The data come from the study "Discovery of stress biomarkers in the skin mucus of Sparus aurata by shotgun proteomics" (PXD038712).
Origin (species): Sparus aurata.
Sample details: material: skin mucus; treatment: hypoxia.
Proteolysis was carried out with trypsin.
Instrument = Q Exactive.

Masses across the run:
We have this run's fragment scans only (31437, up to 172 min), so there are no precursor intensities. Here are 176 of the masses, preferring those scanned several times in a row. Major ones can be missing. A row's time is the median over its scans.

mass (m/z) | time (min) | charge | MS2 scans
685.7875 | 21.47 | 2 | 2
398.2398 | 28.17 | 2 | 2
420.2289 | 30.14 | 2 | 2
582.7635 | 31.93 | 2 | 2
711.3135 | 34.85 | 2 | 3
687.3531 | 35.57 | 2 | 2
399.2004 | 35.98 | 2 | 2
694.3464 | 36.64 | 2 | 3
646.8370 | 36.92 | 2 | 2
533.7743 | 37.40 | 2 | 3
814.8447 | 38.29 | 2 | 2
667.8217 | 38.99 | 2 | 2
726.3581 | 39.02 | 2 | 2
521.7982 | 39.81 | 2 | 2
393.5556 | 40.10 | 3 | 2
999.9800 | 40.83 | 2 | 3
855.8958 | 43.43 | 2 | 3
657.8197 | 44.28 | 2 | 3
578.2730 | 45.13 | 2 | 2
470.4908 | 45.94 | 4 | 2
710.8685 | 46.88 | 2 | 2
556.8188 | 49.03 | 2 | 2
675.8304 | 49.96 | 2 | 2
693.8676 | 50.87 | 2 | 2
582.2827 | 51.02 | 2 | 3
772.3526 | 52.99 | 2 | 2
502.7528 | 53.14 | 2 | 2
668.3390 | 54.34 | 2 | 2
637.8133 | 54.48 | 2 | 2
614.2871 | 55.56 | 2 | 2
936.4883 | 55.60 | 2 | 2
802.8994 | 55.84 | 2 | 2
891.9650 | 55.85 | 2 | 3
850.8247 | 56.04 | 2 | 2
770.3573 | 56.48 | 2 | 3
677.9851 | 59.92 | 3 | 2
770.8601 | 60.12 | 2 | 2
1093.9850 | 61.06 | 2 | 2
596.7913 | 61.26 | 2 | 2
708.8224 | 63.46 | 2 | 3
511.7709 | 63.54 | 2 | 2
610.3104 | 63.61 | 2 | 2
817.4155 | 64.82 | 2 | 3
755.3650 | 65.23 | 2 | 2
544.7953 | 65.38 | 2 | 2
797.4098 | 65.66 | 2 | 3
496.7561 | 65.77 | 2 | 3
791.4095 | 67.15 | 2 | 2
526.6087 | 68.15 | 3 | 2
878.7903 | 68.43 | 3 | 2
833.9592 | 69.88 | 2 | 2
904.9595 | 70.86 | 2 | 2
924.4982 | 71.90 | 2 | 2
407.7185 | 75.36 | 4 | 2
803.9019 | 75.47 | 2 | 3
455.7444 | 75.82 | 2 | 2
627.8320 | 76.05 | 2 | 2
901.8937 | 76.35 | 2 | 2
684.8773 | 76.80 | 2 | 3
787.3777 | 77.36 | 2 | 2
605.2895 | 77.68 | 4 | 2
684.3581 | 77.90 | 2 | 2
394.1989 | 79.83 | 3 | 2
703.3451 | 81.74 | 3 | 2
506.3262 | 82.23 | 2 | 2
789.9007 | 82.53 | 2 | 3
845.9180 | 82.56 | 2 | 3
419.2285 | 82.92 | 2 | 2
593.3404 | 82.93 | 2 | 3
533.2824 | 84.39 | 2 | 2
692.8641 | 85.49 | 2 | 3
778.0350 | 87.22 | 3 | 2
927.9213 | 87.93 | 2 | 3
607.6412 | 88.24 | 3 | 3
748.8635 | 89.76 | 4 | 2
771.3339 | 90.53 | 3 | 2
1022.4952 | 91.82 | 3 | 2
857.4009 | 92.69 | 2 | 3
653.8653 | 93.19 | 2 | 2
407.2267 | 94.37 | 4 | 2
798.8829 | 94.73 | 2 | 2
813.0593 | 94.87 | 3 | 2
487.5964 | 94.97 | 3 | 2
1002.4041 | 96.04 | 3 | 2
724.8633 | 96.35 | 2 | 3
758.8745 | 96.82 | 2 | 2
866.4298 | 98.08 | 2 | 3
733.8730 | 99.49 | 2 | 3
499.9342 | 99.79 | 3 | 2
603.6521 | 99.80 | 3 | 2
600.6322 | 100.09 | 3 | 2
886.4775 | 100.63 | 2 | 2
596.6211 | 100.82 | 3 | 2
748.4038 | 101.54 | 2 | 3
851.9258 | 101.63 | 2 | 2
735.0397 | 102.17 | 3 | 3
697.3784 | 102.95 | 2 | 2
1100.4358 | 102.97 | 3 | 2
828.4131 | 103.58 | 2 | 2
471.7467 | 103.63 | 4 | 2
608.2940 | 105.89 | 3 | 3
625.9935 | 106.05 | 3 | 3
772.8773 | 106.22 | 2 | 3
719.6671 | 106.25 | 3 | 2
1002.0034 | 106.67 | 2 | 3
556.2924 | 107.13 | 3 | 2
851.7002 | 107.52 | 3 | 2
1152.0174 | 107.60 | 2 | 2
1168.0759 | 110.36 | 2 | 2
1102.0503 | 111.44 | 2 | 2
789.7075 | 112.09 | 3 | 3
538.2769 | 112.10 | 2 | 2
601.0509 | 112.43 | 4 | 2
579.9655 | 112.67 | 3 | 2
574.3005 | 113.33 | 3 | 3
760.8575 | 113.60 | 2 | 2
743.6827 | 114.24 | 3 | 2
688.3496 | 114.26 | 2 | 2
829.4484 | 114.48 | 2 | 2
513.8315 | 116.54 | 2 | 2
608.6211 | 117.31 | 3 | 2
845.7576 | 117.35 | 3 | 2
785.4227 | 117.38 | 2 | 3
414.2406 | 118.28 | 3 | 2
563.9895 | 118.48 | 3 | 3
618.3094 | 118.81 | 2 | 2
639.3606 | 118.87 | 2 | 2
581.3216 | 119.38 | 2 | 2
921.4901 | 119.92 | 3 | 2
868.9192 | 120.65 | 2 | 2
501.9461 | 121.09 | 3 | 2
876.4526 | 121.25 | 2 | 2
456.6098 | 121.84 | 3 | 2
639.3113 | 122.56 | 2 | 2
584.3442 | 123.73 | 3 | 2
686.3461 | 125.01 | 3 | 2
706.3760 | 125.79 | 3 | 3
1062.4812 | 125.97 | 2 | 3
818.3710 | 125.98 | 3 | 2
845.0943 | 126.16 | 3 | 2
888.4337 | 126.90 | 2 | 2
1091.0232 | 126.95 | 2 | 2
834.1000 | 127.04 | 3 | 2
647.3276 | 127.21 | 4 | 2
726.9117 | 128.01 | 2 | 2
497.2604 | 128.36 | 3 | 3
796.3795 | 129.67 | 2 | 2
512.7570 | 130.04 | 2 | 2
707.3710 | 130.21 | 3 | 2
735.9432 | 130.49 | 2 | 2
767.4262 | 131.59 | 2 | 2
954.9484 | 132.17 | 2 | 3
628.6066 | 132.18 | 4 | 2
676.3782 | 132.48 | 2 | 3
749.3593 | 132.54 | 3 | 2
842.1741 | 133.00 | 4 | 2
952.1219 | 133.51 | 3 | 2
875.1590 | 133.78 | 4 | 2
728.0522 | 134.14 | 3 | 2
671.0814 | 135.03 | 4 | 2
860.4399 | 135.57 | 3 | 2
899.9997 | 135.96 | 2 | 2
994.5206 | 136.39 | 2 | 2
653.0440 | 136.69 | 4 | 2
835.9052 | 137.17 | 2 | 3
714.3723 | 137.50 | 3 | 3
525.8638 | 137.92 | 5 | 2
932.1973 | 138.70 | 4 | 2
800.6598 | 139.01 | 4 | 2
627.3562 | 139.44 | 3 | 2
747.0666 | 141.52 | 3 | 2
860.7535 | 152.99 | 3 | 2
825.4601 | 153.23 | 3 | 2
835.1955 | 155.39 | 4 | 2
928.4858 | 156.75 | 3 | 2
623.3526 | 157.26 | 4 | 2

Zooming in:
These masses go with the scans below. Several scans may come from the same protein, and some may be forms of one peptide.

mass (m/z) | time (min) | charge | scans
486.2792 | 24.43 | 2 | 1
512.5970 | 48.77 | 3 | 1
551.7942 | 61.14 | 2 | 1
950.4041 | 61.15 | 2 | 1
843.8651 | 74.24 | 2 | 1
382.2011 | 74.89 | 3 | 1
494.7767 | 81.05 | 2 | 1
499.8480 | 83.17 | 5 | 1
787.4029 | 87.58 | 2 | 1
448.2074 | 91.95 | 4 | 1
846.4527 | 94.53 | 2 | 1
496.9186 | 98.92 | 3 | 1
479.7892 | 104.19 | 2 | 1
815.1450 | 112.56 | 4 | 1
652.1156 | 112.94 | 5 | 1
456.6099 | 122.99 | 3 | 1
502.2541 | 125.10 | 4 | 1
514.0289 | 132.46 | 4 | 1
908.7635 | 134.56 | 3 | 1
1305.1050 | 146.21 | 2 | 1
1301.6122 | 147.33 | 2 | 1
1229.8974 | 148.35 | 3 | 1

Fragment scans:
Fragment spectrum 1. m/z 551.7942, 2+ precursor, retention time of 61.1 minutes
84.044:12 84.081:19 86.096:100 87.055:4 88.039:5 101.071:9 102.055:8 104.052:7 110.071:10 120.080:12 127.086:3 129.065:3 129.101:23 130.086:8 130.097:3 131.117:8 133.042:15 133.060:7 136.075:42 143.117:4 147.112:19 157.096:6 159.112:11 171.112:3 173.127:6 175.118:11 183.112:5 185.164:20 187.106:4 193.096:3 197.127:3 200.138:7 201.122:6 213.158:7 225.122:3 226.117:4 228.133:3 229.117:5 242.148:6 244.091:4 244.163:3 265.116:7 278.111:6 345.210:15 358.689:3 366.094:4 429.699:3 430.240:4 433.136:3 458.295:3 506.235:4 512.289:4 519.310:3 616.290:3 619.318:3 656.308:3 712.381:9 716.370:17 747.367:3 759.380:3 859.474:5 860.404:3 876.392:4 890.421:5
Fragment annotation:
y(1) +K 147.112
y(3) +PT 345.210
y(4) +I 458.295
y(7) +DAD 759.380
y(8) +M 890.421
b(2) +IV 213.158
y(1)-18 129.101
y(1)-17 130.086
a(2) 185.164
MDAD internal 433.136
immonium K-17 84.081
immonium L/I 86.096
immonium D 88.039
immonium M 104.052
Likeliest peptide: IVMDADIPTK
Probability: 0.99

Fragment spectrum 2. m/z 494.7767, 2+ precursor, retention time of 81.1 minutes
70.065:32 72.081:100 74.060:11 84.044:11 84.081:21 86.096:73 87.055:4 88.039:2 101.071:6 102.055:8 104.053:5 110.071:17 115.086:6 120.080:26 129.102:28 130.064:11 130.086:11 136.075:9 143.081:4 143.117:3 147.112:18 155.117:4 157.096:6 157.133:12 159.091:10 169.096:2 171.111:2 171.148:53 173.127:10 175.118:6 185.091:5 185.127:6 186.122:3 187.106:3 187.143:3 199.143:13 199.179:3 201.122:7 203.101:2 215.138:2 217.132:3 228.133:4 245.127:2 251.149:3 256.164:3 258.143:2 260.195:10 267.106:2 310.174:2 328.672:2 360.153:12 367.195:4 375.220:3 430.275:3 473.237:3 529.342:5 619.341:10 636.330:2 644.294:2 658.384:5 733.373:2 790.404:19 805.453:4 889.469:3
Fragment annotation:
y(1) +K 147.112
y(2) +L 260.195
y(3) +D 375.220
y(5) +PF 619.341
y(5)^2+ 310.174
y(6)^2+ +N 367.195
y(7) +G 790.404
y(8) +V 889.469
b(2) +VV 199.143
b(3) +G 256.164
y(1)-18 129.102
y(1)-17 130.086
a(2) 171.148
VG internal 157.096
PF-28 internal 217.132
PF internal 245.127
PFD internal 360.153
PFDL internal 473.237
immonium P 70.065
immonium V 72.081
immonium K-17 84.081
immonium L/I 86.096
immonium N 87.055
immonium D 88.039
immonium F 120.080
Likeliest peptide: VVGNPFDLK
Probability: 0.99

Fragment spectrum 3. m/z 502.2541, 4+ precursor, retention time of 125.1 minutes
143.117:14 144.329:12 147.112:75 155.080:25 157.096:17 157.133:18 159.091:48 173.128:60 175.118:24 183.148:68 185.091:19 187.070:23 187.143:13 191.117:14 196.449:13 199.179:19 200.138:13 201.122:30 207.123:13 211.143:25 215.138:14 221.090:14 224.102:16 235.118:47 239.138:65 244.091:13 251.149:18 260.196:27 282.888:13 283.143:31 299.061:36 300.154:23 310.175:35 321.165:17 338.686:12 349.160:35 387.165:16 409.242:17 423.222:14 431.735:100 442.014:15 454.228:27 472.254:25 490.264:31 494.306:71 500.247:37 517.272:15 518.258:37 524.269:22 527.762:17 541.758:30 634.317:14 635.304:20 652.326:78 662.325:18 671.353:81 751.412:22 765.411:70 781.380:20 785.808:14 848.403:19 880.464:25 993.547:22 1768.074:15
Fragment annotation: nothing assigned
Likeliest peptide: no peptide assigned

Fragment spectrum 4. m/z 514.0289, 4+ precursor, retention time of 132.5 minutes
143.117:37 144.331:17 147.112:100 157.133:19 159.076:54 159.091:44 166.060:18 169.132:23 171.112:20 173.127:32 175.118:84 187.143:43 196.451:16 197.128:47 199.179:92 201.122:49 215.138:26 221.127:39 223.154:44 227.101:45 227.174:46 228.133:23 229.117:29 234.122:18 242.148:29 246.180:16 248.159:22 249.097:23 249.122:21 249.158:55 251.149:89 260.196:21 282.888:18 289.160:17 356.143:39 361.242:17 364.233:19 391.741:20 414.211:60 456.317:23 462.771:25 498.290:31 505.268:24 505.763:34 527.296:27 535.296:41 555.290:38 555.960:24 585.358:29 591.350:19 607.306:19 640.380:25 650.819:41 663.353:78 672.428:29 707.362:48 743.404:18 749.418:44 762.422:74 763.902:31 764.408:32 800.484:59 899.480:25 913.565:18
Fragment annotation:
y(1) +R 175.118
y(2) +N 289.160
y(4) +FV 535.296
y(5) +Q 663.353
y(6) +V 762.422
y(7) +H 899.480
y(10)^2+ +ADQ 607.306
y(11)^2+ +S 650.819
y(12)^2+ +L 707.362
y(13)^2+ +L 763.902
y(14)^3+ +H 555.290
b(4) 527.296
b(5) +L 640.380
b(14)^3+ 555.960
y(8)-17^2+ 505.763
a(2) 249.158
LHL internal 364.233
YLH internal 414.211
y(13)^2+ M+1 764.408
Likeliest peptide: IYLHLLSADQHVQFVNR
Probability: 0.99

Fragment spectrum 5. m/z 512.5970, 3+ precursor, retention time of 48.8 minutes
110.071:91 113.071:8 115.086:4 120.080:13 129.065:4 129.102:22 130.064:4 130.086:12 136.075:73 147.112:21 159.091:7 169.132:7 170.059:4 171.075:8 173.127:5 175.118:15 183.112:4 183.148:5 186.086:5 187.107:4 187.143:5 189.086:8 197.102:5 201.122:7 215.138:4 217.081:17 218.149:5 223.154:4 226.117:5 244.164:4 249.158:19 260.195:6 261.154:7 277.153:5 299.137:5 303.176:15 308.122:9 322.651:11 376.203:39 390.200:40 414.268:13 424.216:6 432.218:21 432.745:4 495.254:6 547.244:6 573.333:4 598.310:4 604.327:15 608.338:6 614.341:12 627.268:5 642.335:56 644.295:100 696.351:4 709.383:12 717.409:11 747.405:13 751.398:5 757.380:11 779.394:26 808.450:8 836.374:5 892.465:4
Fragment annotation:
y(1) +R 175.118
y(2) +Q 303.176
y(3) +E 432.218
y(4) +D 547.244
y(5) +P 644.295
y(5)^2+ 322.651
y(6) +I 757.380
b(6) 642.335
b(7) +H 779.394
b(7)^2+ 390.200
y(5)-17 627.268
b(2)-17 197.102
a(6) 614.341
a(7) 751.398
VT-28 internal 173.127
VT-18 internal 183.112
VT internal 201.122
immonium H 110.071
Likeliest peptide: GRPVTMHIPDEQR
Probability: 0.99

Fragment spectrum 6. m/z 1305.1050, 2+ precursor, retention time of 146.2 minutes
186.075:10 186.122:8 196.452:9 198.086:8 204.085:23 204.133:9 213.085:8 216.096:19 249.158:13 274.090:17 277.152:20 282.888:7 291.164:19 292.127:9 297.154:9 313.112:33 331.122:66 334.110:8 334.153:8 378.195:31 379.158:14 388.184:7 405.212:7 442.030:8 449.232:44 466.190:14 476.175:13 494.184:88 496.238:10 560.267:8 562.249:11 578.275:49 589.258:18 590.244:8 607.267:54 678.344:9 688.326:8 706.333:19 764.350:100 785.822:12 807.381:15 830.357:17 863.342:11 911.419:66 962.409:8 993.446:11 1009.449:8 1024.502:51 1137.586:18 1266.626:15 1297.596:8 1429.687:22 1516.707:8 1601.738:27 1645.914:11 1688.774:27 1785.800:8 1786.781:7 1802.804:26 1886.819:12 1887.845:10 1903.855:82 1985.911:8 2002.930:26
Fragment annotation:
y(2) +GK 204.133
y(3) +S 291.164
y(4) +S 378.195
y(5) +A 449.232
y(6) +E 578.275
y(7) +W 764.350
y(8) +F 911.419
y(9) +L 1024.502
y(10) +I 1137.586
y(11) +E 1266.626
y(12) +Y 1429.687
y(14) +GD 1601.738
y(15) +S 1688.774
y(16) +N 1802.804
y(17) +T 1903.855
y(18) +V 2002.930
b(3) +DSQ 331.122
b(4) +Y 494.184
b(5) +L 607.267
b(6) +V 706.333
b(7) +T 807.381
y(2)-18 186.122
y(6)-18 560.267
y(17)-17 1886.819
y(18)-17 1985.911
y(18)-17^2+ 993.446
b(3)-18 313.112
b(4)-18 476.175
b(5)-18 589.258
b(5)-17 590.244
b(6)-18 688.326
a(4) 466.190
a(6) 678.344
SQ-18 internal 198.086
SQ internal 216.096
YL-28 internal 249.158
YL internal 277.152
QY internal 292.127
FW internal 334.153
SQY internal 379.158
QYL internal 405.212
Likeliest peptide: DSQYLVTNSGDYEILFWEASSGK
Probability: 0.99

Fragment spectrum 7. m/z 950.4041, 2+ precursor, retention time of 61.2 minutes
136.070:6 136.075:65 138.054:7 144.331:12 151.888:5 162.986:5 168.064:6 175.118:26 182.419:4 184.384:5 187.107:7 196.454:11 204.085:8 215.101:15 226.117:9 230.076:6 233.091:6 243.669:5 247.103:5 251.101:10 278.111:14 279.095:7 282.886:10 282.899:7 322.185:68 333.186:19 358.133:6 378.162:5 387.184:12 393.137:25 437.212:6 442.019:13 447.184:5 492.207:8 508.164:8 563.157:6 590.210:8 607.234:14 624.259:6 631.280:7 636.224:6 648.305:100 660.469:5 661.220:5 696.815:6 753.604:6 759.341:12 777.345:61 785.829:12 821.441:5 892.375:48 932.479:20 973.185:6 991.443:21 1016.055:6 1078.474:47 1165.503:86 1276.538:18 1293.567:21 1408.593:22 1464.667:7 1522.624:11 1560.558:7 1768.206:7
Fragment annotation:
y(1) +R 175.118
y(2) +F 322.185
y(3) +D 437.212
y(5) +PN 648.305
y(6) +E 777.345
y(7) +D 892.375
y(8) +V 991.443
y(9) +S 1078.474
y(10) +S 1165.503
y(11) +Q 1293.567
y(12) +D 1408.593
y(13) +N 1522.624
b(2) +VD 215.101
b(3) +Y 378.162
b(4) +N 492.207
b(5) +D 607.234
y(5)-17 631.280
y(6)-18 759.341
y(11)-17 1276.538
b(5)-17 590.210
a(2) 187.107
ND internal 230.076
DY-28 internal 251.101
YN internal 278.111
DY internal 279.095
NDQ internal 358.133
DYN internal 393.137
DYND internal 508.164
immonium Y 136.075
Likeliest peptide: VDYNDQSSVDEPNDFR
Probability: 0.99

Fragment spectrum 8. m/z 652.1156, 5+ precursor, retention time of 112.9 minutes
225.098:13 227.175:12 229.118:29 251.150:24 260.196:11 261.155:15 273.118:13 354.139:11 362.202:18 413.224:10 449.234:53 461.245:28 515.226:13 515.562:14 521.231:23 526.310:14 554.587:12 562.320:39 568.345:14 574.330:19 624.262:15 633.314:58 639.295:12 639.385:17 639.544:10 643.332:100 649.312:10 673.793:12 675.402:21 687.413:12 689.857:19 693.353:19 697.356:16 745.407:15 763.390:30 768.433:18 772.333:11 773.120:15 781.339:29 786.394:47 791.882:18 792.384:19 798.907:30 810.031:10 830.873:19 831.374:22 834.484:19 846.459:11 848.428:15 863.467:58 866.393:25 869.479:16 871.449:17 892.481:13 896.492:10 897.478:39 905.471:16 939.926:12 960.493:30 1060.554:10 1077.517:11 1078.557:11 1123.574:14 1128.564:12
Fragment annotation:
y(3) +GGK 261.155
y(4) +T 362.202
y(5) +S 449.234
y(6) +I 562.320
y(7) +L 675.402
y(11) 1128.564
y(12)^2+ +H 633.314
y(13)^2+ +L 689.857
y(14)^2+ +F 763.390
y(15)^2+ +A 798.907
y(17)^2+ +NV 905.471
b(12)^2+ 624.262
b(13)^2+ +V 673.793
b(15)^2+ +TN 781.339
b(15)^3+ 521.231
b(16)^2+ +V 830.873
b(17)^2+ +A 866.393
b(18)^2+ +F 939.926
b(15)-18^2+ 772.333
SHE internal 354.139
b(16)^2+ M+1 831.374
Likeliest peptide: APSHEYGGHSSHVTNVAFLHDNSHLISTGGK
Probability: 0.90

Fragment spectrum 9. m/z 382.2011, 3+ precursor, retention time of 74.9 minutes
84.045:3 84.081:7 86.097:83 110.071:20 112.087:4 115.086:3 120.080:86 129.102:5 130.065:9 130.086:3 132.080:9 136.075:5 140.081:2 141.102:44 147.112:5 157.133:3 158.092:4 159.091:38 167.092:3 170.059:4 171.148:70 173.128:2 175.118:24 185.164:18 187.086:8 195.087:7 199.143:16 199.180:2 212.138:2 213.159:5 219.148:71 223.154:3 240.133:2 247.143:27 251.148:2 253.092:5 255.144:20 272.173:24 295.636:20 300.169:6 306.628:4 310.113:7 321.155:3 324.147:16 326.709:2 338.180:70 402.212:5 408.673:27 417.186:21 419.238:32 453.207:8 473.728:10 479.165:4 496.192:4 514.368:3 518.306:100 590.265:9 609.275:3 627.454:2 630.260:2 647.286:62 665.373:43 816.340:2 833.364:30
Fragment annotation:
y(1) +R 175.118
y(2) +Y 338.180
y(3) +D 453.207
y(4) +H 590.265
y(4)^2+ 295.636
y(5) +G 647.286
y(5)^2+ 324.147
y(6) +W 833.364
y(6)^2+ 417.186
y(7)^2+ +L 473.728
b(2) +VV 199.143
y(1)-17 158.092
y(2)-17 321.155
y(5)-17 630.260
y(6)-17 816.340
y(6)-17^2+ 408.673
a(2) 171.148
GH-28 internal 167.092
VL-28 internal 185.164
GH internal 195.087
VL internal 213.159
HD internal 253.092
LW-28 internal 272.173
LW internal 300.169
GHD internal 310.113
WGHD internal 496.192
immonium L/I 86.097
immonium H 110.071
immonium R-17 112.087
immonium Y 136.075
immonium W 159.091
Likeliest peptide: VVLWGHDYR
Probability: 0.99

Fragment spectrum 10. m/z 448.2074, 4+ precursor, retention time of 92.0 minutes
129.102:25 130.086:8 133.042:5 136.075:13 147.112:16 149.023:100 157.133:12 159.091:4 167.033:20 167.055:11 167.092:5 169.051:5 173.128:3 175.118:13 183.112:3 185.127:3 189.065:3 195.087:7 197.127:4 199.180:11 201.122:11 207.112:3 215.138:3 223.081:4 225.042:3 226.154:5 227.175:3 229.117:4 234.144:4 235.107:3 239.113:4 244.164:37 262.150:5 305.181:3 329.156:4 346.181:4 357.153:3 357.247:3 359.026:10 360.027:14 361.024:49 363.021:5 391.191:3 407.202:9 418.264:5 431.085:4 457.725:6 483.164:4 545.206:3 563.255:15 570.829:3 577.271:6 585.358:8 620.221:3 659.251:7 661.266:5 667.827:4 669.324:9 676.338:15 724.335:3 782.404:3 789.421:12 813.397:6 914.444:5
Fragment annotation:
y(1) +R 175.118
y(2) +S 262.150
y(4) +DW 563.255
y(5) +L 676.338
y(6) +H 813.397
y(6)^2+ 407.202
y(7) +T 914.444
y(7)^2+ 457.725
y(11)^2+ 667.827
a(1) 133.042
immonium W 159.091
Likeliest peptide: C[Carbamidomethyl]TGHSSFVTHLDWSR
Probability: 0.90

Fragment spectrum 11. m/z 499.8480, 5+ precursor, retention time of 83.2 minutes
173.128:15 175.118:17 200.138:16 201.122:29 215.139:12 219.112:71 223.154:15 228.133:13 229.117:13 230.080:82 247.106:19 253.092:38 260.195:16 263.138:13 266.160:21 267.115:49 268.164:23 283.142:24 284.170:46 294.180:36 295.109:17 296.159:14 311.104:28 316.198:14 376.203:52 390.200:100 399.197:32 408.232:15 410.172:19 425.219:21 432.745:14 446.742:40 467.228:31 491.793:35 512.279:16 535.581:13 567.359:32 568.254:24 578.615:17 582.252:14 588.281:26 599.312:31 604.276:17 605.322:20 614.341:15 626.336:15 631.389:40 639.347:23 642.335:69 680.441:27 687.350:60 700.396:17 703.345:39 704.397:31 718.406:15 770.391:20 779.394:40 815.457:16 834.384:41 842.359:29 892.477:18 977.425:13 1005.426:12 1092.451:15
Relative to scan 5, this peptide measures about 959.43 Da heavier. The peaks in common include that scan's b(6), b(7) and b(7)^2+.
Fragment annotation:
y(2) +HK 284.170
y(3) +D 399.197
y(4) +I 512.279
y(5) +S 599.312
b(6) 642.335
b(7) +H 779.394
b(7)^2+ 390.200
b(8) +I 892.477
b(8)^2+ 446.742
b(15)^3+ 578.615
y(2)-18 266.160
a(6) 614.341
Likeliest peptide: GRPVTMHIPDEQRESYSIDHK
Probability: 0.90

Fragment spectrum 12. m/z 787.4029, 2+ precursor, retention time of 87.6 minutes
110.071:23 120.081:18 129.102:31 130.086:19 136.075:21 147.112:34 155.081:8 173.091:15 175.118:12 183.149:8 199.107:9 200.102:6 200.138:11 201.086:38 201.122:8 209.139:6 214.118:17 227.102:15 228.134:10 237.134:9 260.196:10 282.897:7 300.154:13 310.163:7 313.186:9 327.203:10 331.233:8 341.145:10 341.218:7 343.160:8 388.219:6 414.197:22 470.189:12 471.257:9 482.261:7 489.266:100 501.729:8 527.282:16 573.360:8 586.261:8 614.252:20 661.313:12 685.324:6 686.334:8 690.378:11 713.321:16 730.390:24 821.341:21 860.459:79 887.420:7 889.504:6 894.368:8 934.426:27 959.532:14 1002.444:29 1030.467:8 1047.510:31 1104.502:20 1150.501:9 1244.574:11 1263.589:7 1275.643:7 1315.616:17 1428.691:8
Fragment annotation:
y(1) +K 147.112
y(5) 489.266
y(7) +GD 661.313
y(8) +C[Carbamidomethyl] 821.341
y(9) +L 934.426
y(10) +L 1047.510
b(2) +AE 201.086
b(3) +V 300.154
b(4) +N 414.197
b(5) +I 527.282
y(1)-18 129.102
y(1)-17 130.086
y(5)-18 471.257
a(2) 173.091
VNI internal 327.203
NIL internal 341.218
EVN internal 343.160
Likeliest peptide: AEVNILLC[Carbamidomethyl]GDPGTSK
Probability: 0.90

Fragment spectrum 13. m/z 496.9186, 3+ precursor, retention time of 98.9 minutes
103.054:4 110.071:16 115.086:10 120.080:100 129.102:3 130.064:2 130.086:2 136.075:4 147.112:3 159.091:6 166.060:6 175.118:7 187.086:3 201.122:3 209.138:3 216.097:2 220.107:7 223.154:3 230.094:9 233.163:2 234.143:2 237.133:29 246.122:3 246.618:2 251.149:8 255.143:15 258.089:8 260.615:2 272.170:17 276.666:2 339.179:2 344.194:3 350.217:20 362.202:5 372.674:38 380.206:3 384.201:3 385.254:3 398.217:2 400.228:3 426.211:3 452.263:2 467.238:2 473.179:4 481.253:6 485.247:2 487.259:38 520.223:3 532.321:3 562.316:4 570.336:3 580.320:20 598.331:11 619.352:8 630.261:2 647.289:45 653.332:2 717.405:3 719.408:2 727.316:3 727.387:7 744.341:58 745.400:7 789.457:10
Fragment annotation:
y(1) +R 175.118
y(2) +P 272.170
y(3) +Q 400.228
y(4) +S 487.259
y(5) +C[Carbamidomethyl] 647.289
y(6) +P 744.341
y(6)^2+ 372.674
b(2) +VH 237.133
b(3) +L 350.217
b(5) +FT 598.331
b(6) +F 745.400
y(2)-17 255.143
y(5)-17 630.261
y(6)-17 727.316
b(5)-18 580.320
b(6)-18 727.387
a(2) 209.138
a(5) 570.336
a(6) 717.405
SQ internal 216.097
HL-28 internal 223.154
PC[Carbamidomethyl]-28 internal 230.094
HL internal 251.149
PC[Carbamidomethyl] internal 258.089
LFT-18 internal 344.194
LFT internal 362.202
HLF internal 398.217
PC[Carbamidomethyl]SQ internal 473.179
immonium H 110.071
immonium F 120.080
Likeliest peptide: VHLFTFPC[Carbamidomethyl]SQPR
Probability: 0.99

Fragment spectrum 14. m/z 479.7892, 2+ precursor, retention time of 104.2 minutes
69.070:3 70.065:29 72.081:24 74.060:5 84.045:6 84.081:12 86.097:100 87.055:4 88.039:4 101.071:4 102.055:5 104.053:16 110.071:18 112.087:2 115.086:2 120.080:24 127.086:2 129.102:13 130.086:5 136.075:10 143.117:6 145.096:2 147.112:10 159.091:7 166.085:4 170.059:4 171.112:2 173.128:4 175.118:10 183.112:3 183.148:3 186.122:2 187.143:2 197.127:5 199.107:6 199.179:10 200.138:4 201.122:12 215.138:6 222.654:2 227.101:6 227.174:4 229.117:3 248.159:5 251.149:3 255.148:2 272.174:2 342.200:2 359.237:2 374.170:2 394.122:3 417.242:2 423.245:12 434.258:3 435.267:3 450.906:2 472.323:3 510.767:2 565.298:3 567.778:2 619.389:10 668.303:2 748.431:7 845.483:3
Fragment annotation:
y(1) +R 175.118
y(3) +AL 359.237
y(4) +I 472.323
y(5) +F 619.389
y(6) +E 748.431
y(7) +P 845.483
y(7)^2+ 423.245
a(2) 183.148
PE-28 internal 199.107
PE internal 227.101
PEF internal 374.170
immonium P 70.065
immonium E-18 84.045
immonium L/I 86.097
immonium E 102.055
immonium R-17 112.087
immonium F 120.080
Likeliest peptide: IPEFIALR
Probability: 0.99

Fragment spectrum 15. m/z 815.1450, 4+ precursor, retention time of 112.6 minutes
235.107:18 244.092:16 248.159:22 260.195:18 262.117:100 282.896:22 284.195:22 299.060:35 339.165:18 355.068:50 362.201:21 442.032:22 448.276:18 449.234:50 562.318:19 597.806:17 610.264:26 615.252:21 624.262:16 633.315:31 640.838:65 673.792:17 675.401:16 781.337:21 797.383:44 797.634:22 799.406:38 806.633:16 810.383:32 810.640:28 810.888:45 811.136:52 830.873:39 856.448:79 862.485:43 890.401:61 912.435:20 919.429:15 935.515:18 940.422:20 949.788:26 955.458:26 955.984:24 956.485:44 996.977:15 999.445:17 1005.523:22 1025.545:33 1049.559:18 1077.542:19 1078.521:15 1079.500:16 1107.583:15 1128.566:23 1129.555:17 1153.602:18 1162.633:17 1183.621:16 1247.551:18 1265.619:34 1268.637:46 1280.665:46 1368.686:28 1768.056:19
Fragment annotation:
y(4) 362.201
y(5) +S 449.234
y(6) +I 562.318
y(7) +L 675.401
y(11) 1128.566
y(12) +H 1265.619
y(12)^2+ 633.315
y(18)^2+ 955.984
y(19)^2+ +V 1005.523
y(26)^3+ 912.435
y(27)^3+ +E 955.458
b(12)^2+ 624.262
b(13)^2+ +V 673.792
b(15)^2+ +TN 781.337
b(16)^2+ +V 830.873
b(12)-18^2+ 615.252
precursor-18^4+ 810.383
precursor-17^4+ 810.640
precursor-17^4+ M+1 810.888
precursor-17^4+ M+2 811.136
y(18)^2+ M+1 956.485
Likeliest peptide: APSHEYGGHSSHVTNVAFLHDNSHLISTGGK picked at isotope +1
Probability: 0.90

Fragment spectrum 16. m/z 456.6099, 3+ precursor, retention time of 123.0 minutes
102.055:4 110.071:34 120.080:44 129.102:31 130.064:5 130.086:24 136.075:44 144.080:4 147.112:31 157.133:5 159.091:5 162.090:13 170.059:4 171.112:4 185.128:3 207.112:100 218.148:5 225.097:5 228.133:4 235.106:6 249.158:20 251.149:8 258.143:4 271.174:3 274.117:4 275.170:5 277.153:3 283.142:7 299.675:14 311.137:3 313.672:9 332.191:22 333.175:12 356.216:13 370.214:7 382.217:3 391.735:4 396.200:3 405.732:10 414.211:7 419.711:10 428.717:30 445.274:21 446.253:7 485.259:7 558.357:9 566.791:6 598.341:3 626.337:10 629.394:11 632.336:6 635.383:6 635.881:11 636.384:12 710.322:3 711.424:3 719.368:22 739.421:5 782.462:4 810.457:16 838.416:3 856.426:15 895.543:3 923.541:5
Fragment annotation:
y(1) +K 147.112
y(2) +A 218.148
y(3) +G 275.170
y(4) +G 332.191
y(5) +L 445.274
y(6) +I 558.357
y(7) +A 629.394
y(12)^2+ 635.881
b(3) +PQR 382.217
b(5) +PF 626.337
b(5)^2+ 313.672
b(6) +L 739.421
b(6)^2+ 370.214
b(7) +A 810.457
b(7)^2+ 405.732
b(8) +I 923.541
y(1)-18 129.102
y(1)-17 130.086
y(3)-17 258.143
a(5) 598.341
a(6) 711.424
a(7) 782.462
a(8) 895.543
LGG internal 228.133
immonium F 120.080
y(12)^2+ M+1 636.384
Likeliest peptide: PQRPFLAILGGAK
Probability: 0.99

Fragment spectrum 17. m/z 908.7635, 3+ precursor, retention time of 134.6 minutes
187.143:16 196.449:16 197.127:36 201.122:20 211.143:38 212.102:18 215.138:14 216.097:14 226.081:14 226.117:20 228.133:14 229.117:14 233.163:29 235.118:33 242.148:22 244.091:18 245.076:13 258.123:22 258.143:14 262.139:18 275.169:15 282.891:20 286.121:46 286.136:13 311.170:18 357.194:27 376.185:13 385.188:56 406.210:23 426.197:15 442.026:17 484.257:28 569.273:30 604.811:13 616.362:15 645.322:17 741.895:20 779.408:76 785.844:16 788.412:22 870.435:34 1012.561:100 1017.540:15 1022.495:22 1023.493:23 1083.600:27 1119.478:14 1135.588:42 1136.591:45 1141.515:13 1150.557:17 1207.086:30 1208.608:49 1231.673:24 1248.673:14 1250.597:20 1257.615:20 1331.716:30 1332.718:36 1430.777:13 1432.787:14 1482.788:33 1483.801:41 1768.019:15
Fragment annotation:
y(2) +QK 275.169
y(3) +M 406.210
y(4) +Y 569.273
y(6) +PL 779.408
y(8) +NE 1022.495
y(10) +DL 1250.597
b(3) +FID 376.185
b(6) +PTA 645.322
b(10) 1119.478
y(2)-17 258.143
a(2) 233.163
y(8) M+1 1023.493
Likeliest peptide: FIDPTATEDENAGLDLNEPLYMQK
Probability: 0.90
Another precursor seems to contribute: IPVNDEEQTNVPHIYAIGDILQDK [z=3] - b(2) 211.143, y(2) 262.139, y(5) 616.362, y(7) 788.412, y(10) 1135.588, y(11) 1248.673, y(13) 1482.788

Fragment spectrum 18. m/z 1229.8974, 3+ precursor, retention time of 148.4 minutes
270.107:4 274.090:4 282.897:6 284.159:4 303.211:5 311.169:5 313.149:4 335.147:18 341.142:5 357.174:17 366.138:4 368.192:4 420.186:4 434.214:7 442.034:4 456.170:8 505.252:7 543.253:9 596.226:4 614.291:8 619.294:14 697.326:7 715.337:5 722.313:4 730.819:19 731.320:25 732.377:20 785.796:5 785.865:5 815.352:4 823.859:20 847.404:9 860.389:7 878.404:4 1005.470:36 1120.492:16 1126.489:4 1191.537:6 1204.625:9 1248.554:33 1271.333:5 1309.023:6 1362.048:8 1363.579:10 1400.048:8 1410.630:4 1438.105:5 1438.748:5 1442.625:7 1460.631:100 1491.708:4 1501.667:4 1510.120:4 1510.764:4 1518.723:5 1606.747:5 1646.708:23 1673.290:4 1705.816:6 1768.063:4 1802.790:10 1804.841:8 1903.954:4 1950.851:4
Fragment annotation:
y(2) +C[Carbamidomethyl]R 335.147
y(3) +V 434.214
y(4) +A 505.252
y(5) +N 619.294
y(6) +I 732.377
y(7) +D 847.404
y(9) +GT 1005.470
y(10) +D 1120.492
y(11) +A 1191.537
y(12) +G 1248.554
y(13) +D 1363.579
y(14) +P 1460.631
y(14)^2+ 730.819
y(15) +W 1646.708
y(15)^2+ 823.859
y(17) +GV 1802.790
b(3) +NLE 357.174
b(4) +W 543.253
b(5) +A 614.291
b(6) +T 715.337
b(7) +Y 878.404
b(12) 1410.630
y(14)-18 1442.625
y(14)-17^2+ 722.313
y(15)-17^2+ 815.352
b(6)-18 697.326
b(7)-18 860.389
PDG internal 270.107
PDGA internal 341.142
NTFG internal 420.186
PDGAD internal 456.170
y(14)^2+ M+1 731.320
Likeliest peptide: NLEWATYTC[Carbamidomethyl]TLGINTFGVWPDGADGTDINAVC[Carbamidomethyl]R
Probability: 0.99

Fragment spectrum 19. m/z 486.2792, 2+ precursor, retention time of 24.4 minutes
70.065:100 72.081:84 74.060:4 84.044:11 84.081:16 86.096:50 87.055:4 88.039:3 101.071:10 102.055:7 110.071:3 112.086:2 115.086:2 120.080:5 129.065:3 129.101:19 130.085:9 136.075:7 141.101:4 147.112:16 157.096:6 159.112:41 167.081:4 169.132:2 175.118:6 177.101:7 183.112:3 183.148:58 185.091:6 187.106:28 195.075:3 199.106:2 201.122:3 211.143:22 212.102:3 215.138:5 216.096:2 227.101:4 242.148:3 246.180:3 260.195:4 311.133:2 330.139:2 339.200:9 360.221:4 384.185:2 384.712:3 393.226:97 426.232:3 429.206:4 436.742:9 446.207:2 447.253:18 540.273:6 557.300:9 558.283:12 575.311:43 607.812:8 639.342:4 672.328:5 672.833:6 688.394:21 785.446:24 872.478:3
Fragment annotation:
y(1) +K 147.112
y(2) +V 246.180
y(3) +N 360.221
y(4) +S 447.253
y(5) +Q 575.311
y(6) +I 688.394
y(7) +P 785.446
y(7)^2+ 393.226
y(8) +S 872.478
y(8)^2+ 436.742
b(2) +VS 187.106
y(1)-18 129.101
y(1)-17 130.085
y(5)-18 557.300
y(5)-17 558.283
y(7)-17^2+ 384.712
a(2) 159.112
SP-28 internal 157.096
SP-18 internal 167.081
PI-28 internal 183.148
SP internal 185.091
PI internal 211.143
QS internal 216.096
IQ internal 242.148
QSN internal 330.139
PIQ internal 339.200
SPIQ internal 426.232
QSNV internal 429.206
PIQSN internal 540.273
PIQSNV internal 639.342
immonium P 70.065
immonium V 72.081
immonium Q-17 84.044
immonium K-17 84.081
immonium L/I 86.096
immonium N 87.055
immonium Q 101.071
Likeliest peptide: VSPIQSNVK
Probability: 0.99

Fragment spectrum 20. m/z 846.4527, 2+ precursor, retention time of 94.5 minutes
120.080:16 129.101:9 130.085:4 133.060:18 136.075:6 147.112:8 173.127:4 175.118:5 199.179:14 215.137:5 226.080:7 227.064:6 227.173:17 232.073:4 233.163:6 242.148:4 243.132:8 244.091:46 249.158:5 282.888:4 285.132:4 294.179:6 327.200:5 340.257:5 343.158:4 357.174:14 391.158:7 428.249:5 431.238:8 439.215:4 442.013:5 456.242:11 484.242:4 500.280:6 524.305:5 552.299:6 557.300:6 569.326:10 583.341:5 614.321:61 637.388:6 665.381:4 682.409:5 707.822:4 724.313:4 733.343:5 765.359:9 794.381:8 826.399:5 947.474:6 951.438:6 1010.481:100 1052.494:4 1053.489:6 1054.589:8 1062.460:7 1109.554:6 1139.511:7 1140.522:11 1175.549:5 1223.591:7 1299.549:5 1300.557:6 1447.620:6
Fragment annotation:
y(1) +R 175.118
y(5) 614.321
y(7) +PD 826.399
y(9) +PS 1010.481
y(10) +V 1109.554
y(11) +N 1223.591
b(2) +LI 227.173
b(3) +L 340.257
b(5) +EN 583.341
b(6) +V 682.409
b(6)-17 665.381
a(2) 199.179
ENV internal 343.158
LEN internal 357.174
LENV internal 456.242
Likeliest peptide: LILENVPSPDPEVNR
Probability: 0.99
Another precursor seems to contribute: DQFC[Carbamidomethyl]STWGNYHFK [z=2] - y(1) 147.112, b(2) 244.091, y(2) 294.179, b(3) 391.158, y(3) 431.238, y(6) 765.359, y(7) 951.438, y(9) 1139.511, y(10) 1299.549

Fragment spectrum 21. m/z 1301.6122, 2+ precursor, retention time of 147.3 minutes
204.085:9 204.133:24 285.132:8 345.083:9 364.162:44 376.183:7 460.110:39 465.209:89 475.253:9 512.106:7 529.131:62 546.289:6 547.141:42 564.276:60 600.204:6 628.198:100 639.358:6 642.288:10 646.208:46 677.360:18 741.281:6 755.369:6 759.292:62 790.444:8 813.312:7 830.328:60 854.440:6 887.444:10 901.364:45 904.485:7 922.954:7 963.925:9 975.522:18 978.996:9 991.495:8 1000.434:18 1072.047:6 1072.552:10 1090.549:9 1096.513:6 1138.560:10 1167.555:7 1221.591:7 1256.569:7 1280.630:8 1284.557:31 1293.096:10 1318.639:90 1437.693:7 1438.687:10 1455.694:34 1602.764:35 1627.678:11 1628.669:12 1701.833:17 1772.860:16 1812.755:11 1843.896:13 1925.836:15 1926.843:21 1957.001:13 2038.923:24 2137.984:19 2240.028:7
Fragment annotation:
y(2) +GK 204.133
y(3) +C[Carbamidomethyl] 364.162
y(4) +T 465.209
y(5) +V 564.276
y(6) +I 677.360
y(7) +L 790.444
y(8) +N 904.485
y(9) +A 975.522
y(10) +D 1090.549
y(11) +M 1221.591
y(12) +P 1318.639
y(13) +H 1455.694
y(14) +F 1602.764
y(15) +V 1701.833
y(16) +A 1772.860
y(17) +A 1843.896
y(18) +L 1957.001
y(18)^2+ 978.996
y(20)^2+ +SV 1072.047
b(3) +C[Pyro-carbamidomethyl]SN 345.083
b(4) +D 460.110
b(5) +S 547.141
b(6) +V 646.208
b(7) +L 759.292
b(8) +A 830.328
b(9) +A 901.364
b(10) +V 1000.434
b(12) +FH 1284.557
b(15) +PMD 1627.678
b(17) +AN 1812.755
b(18) +L 1925.836
b(19) +I 2038.923
b(20) +V 2137.984
y(13)-18 1437.693
b(5)-18 529.131
b(6)-18 628.198
b(7)-18 741.281
a(12) 1256.569
precursor-17^2+ 1293.096
FH internal 285.132
PMDANL internal 642.288
y(20)^2+ M+1 1072.552
y(13)-18 M+1 1438.687
b(15) M+1 1628.669
b(18) M+1 1926.843
Likeliest peptide: C[Pyro-carbamidomethyl]SNDSVLAAVFHPMDANLIVTC[Carbamidomethyl]GK
Probability: 0.70
Next best: other, 0.30

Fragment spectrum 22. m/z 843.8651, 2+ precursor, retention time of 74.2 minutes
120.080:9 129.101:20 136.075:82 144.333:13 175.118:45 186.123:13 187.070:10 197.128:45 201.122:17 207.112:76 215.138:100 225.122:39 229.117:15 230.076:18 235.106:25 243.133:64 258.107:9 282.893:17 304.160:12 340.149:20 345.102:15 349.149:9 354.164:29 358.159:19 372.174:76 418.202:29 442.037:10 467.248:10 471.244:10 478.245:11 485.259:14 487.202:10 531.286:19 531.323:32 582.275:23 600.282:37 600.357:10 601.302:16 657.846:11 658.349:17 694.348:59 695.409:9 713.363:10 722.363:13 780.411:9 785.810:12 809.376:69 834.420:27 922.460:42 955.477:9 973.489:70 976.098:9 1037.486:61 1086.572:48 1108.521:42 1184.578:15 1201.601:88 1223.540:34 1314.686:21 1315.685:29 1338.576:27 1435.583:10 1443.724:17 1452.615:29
Fragment annotation:
y(1) +R 175.118
y(2) +E 304.160
y(3) +N 418.202
y(4) +I 531.286
y(5) +Y 694.348
y(6) +D 809.376
y(7) +I 922.460
y(8) +D 1037.486
y(9) +A 1108.521
y(10) +D 1223.540
y(11) +D 1338.576
y(12) +N 1452.615
b(2) +AY 235.106
b(3) +N 349.149
y(12)-17 1435.583
a(2) 207.112
NDD internal 345.102
immonium Y 136.075
Likeliest peptide: AYNDDADIDYINER
Probability: 0.99
Another precursor seems to contribute: EIEIDIEPTDKVER [z=2] - b(2) 243.133, b(3) 372.174, b(4) 485.259, y(4) 531.323, b(5) 600.282, b(6) 713.363, y(8) 973.489, y(9) 1086.572, y(10) 1201.601, y(11) 1314.686, y(12) 1443.724

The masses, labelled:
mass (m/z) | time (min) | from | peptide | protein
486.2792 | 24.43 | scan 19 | VSPIQSNVK | MCM4
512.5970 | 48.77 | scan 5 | GRPVTMHIPDEQR | EML2
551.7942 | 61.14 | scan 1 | IVMDADIPTK | apobb.1
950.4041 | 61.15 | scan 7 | VDYNDQSSVDEPNDFR | KYAT1
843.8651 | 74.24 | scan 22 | AYNDDADIDYINER | SYF2
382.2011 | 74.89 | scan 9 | VVLWGHDYR | EML2
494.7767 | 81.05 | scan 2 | VVGNPFDLK | ALDH2
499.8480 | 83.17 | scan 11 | GRPVTMHIPDEQRESYSIDHK | EML2
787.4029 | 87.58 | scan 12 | AEVNILLC[Carbamidomethyl]GDPGTSK | MCM4
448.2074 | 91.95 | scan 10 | C[Carbamidomethyl]TGHSSFVTHLDWSR | EML2
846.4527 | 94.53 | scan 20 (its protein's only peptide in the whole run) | LILENVPSPDPEVNR | NAA35 (rests on one peptide)
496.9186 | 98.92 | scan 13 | VHLFTFPC[Carbamidomethyl]SQPR | EML2
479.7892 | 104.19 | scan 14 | IPEFIALR | NAA25
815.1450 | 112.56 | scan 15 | APSHEYGGHSSHVTNVAFLHDNSHLISTGGK picked at isotope +1 | EML2
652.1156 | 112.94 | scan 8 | APSHEYGGHSSHVTNVAFLHDNSHLISTGGK | EML2
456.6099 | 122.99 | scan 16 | PQRPFLAILGGAK | PGK2
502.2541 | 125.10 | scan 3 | unassigned | -
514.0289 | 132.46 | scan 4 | IYLHLLSADQHVQFVNR | NAA25
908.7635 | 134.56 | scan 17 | FIDPTATEDENAGLDLNEPLYMQK | MCM4
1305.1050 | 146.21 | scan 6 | DSQYLVTNSGDYEILFWEASSGK | EML2
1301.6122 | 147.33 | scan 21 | C[Pyro-carbamidomethyl]SNDSVLAAVFHPMDANLIVTC[Carbamidomethyl]GK (uncertain) | EML2, if the peptide is right
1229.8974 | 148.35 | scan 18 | NLEWATYTC[Carbamidomethyl]TLGINTFGVWPDGADGTDINAVC[Carbamidomethyl]R | EML2

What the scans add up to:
- Scans 4 and 14: 2 peptides of N-alpha-acetyltransferase 25, NatB auxiliary subunit (NAA25, A0A671UG68). These scans cover residues 372-388 and 594-601 of its 972 residues.
- Scans 5, 6, 8, 9, 10, 11, 13, 15 and 18: 8 peptides of EMAP like 2 (EML2, A0A671WED7). These scans cover residues 177-197, 468-476, 652-689, 699-731 and 747-789 of its 799 residues. Scan 21 may belong here too.
- Scans 12, 17 and 19: 3 peptides of DNA replication licensing factor MCM4 (MCM4, A0A671UPS9). These scans cover residues 168-191, 396-404 and 497-511 of its 859 residues.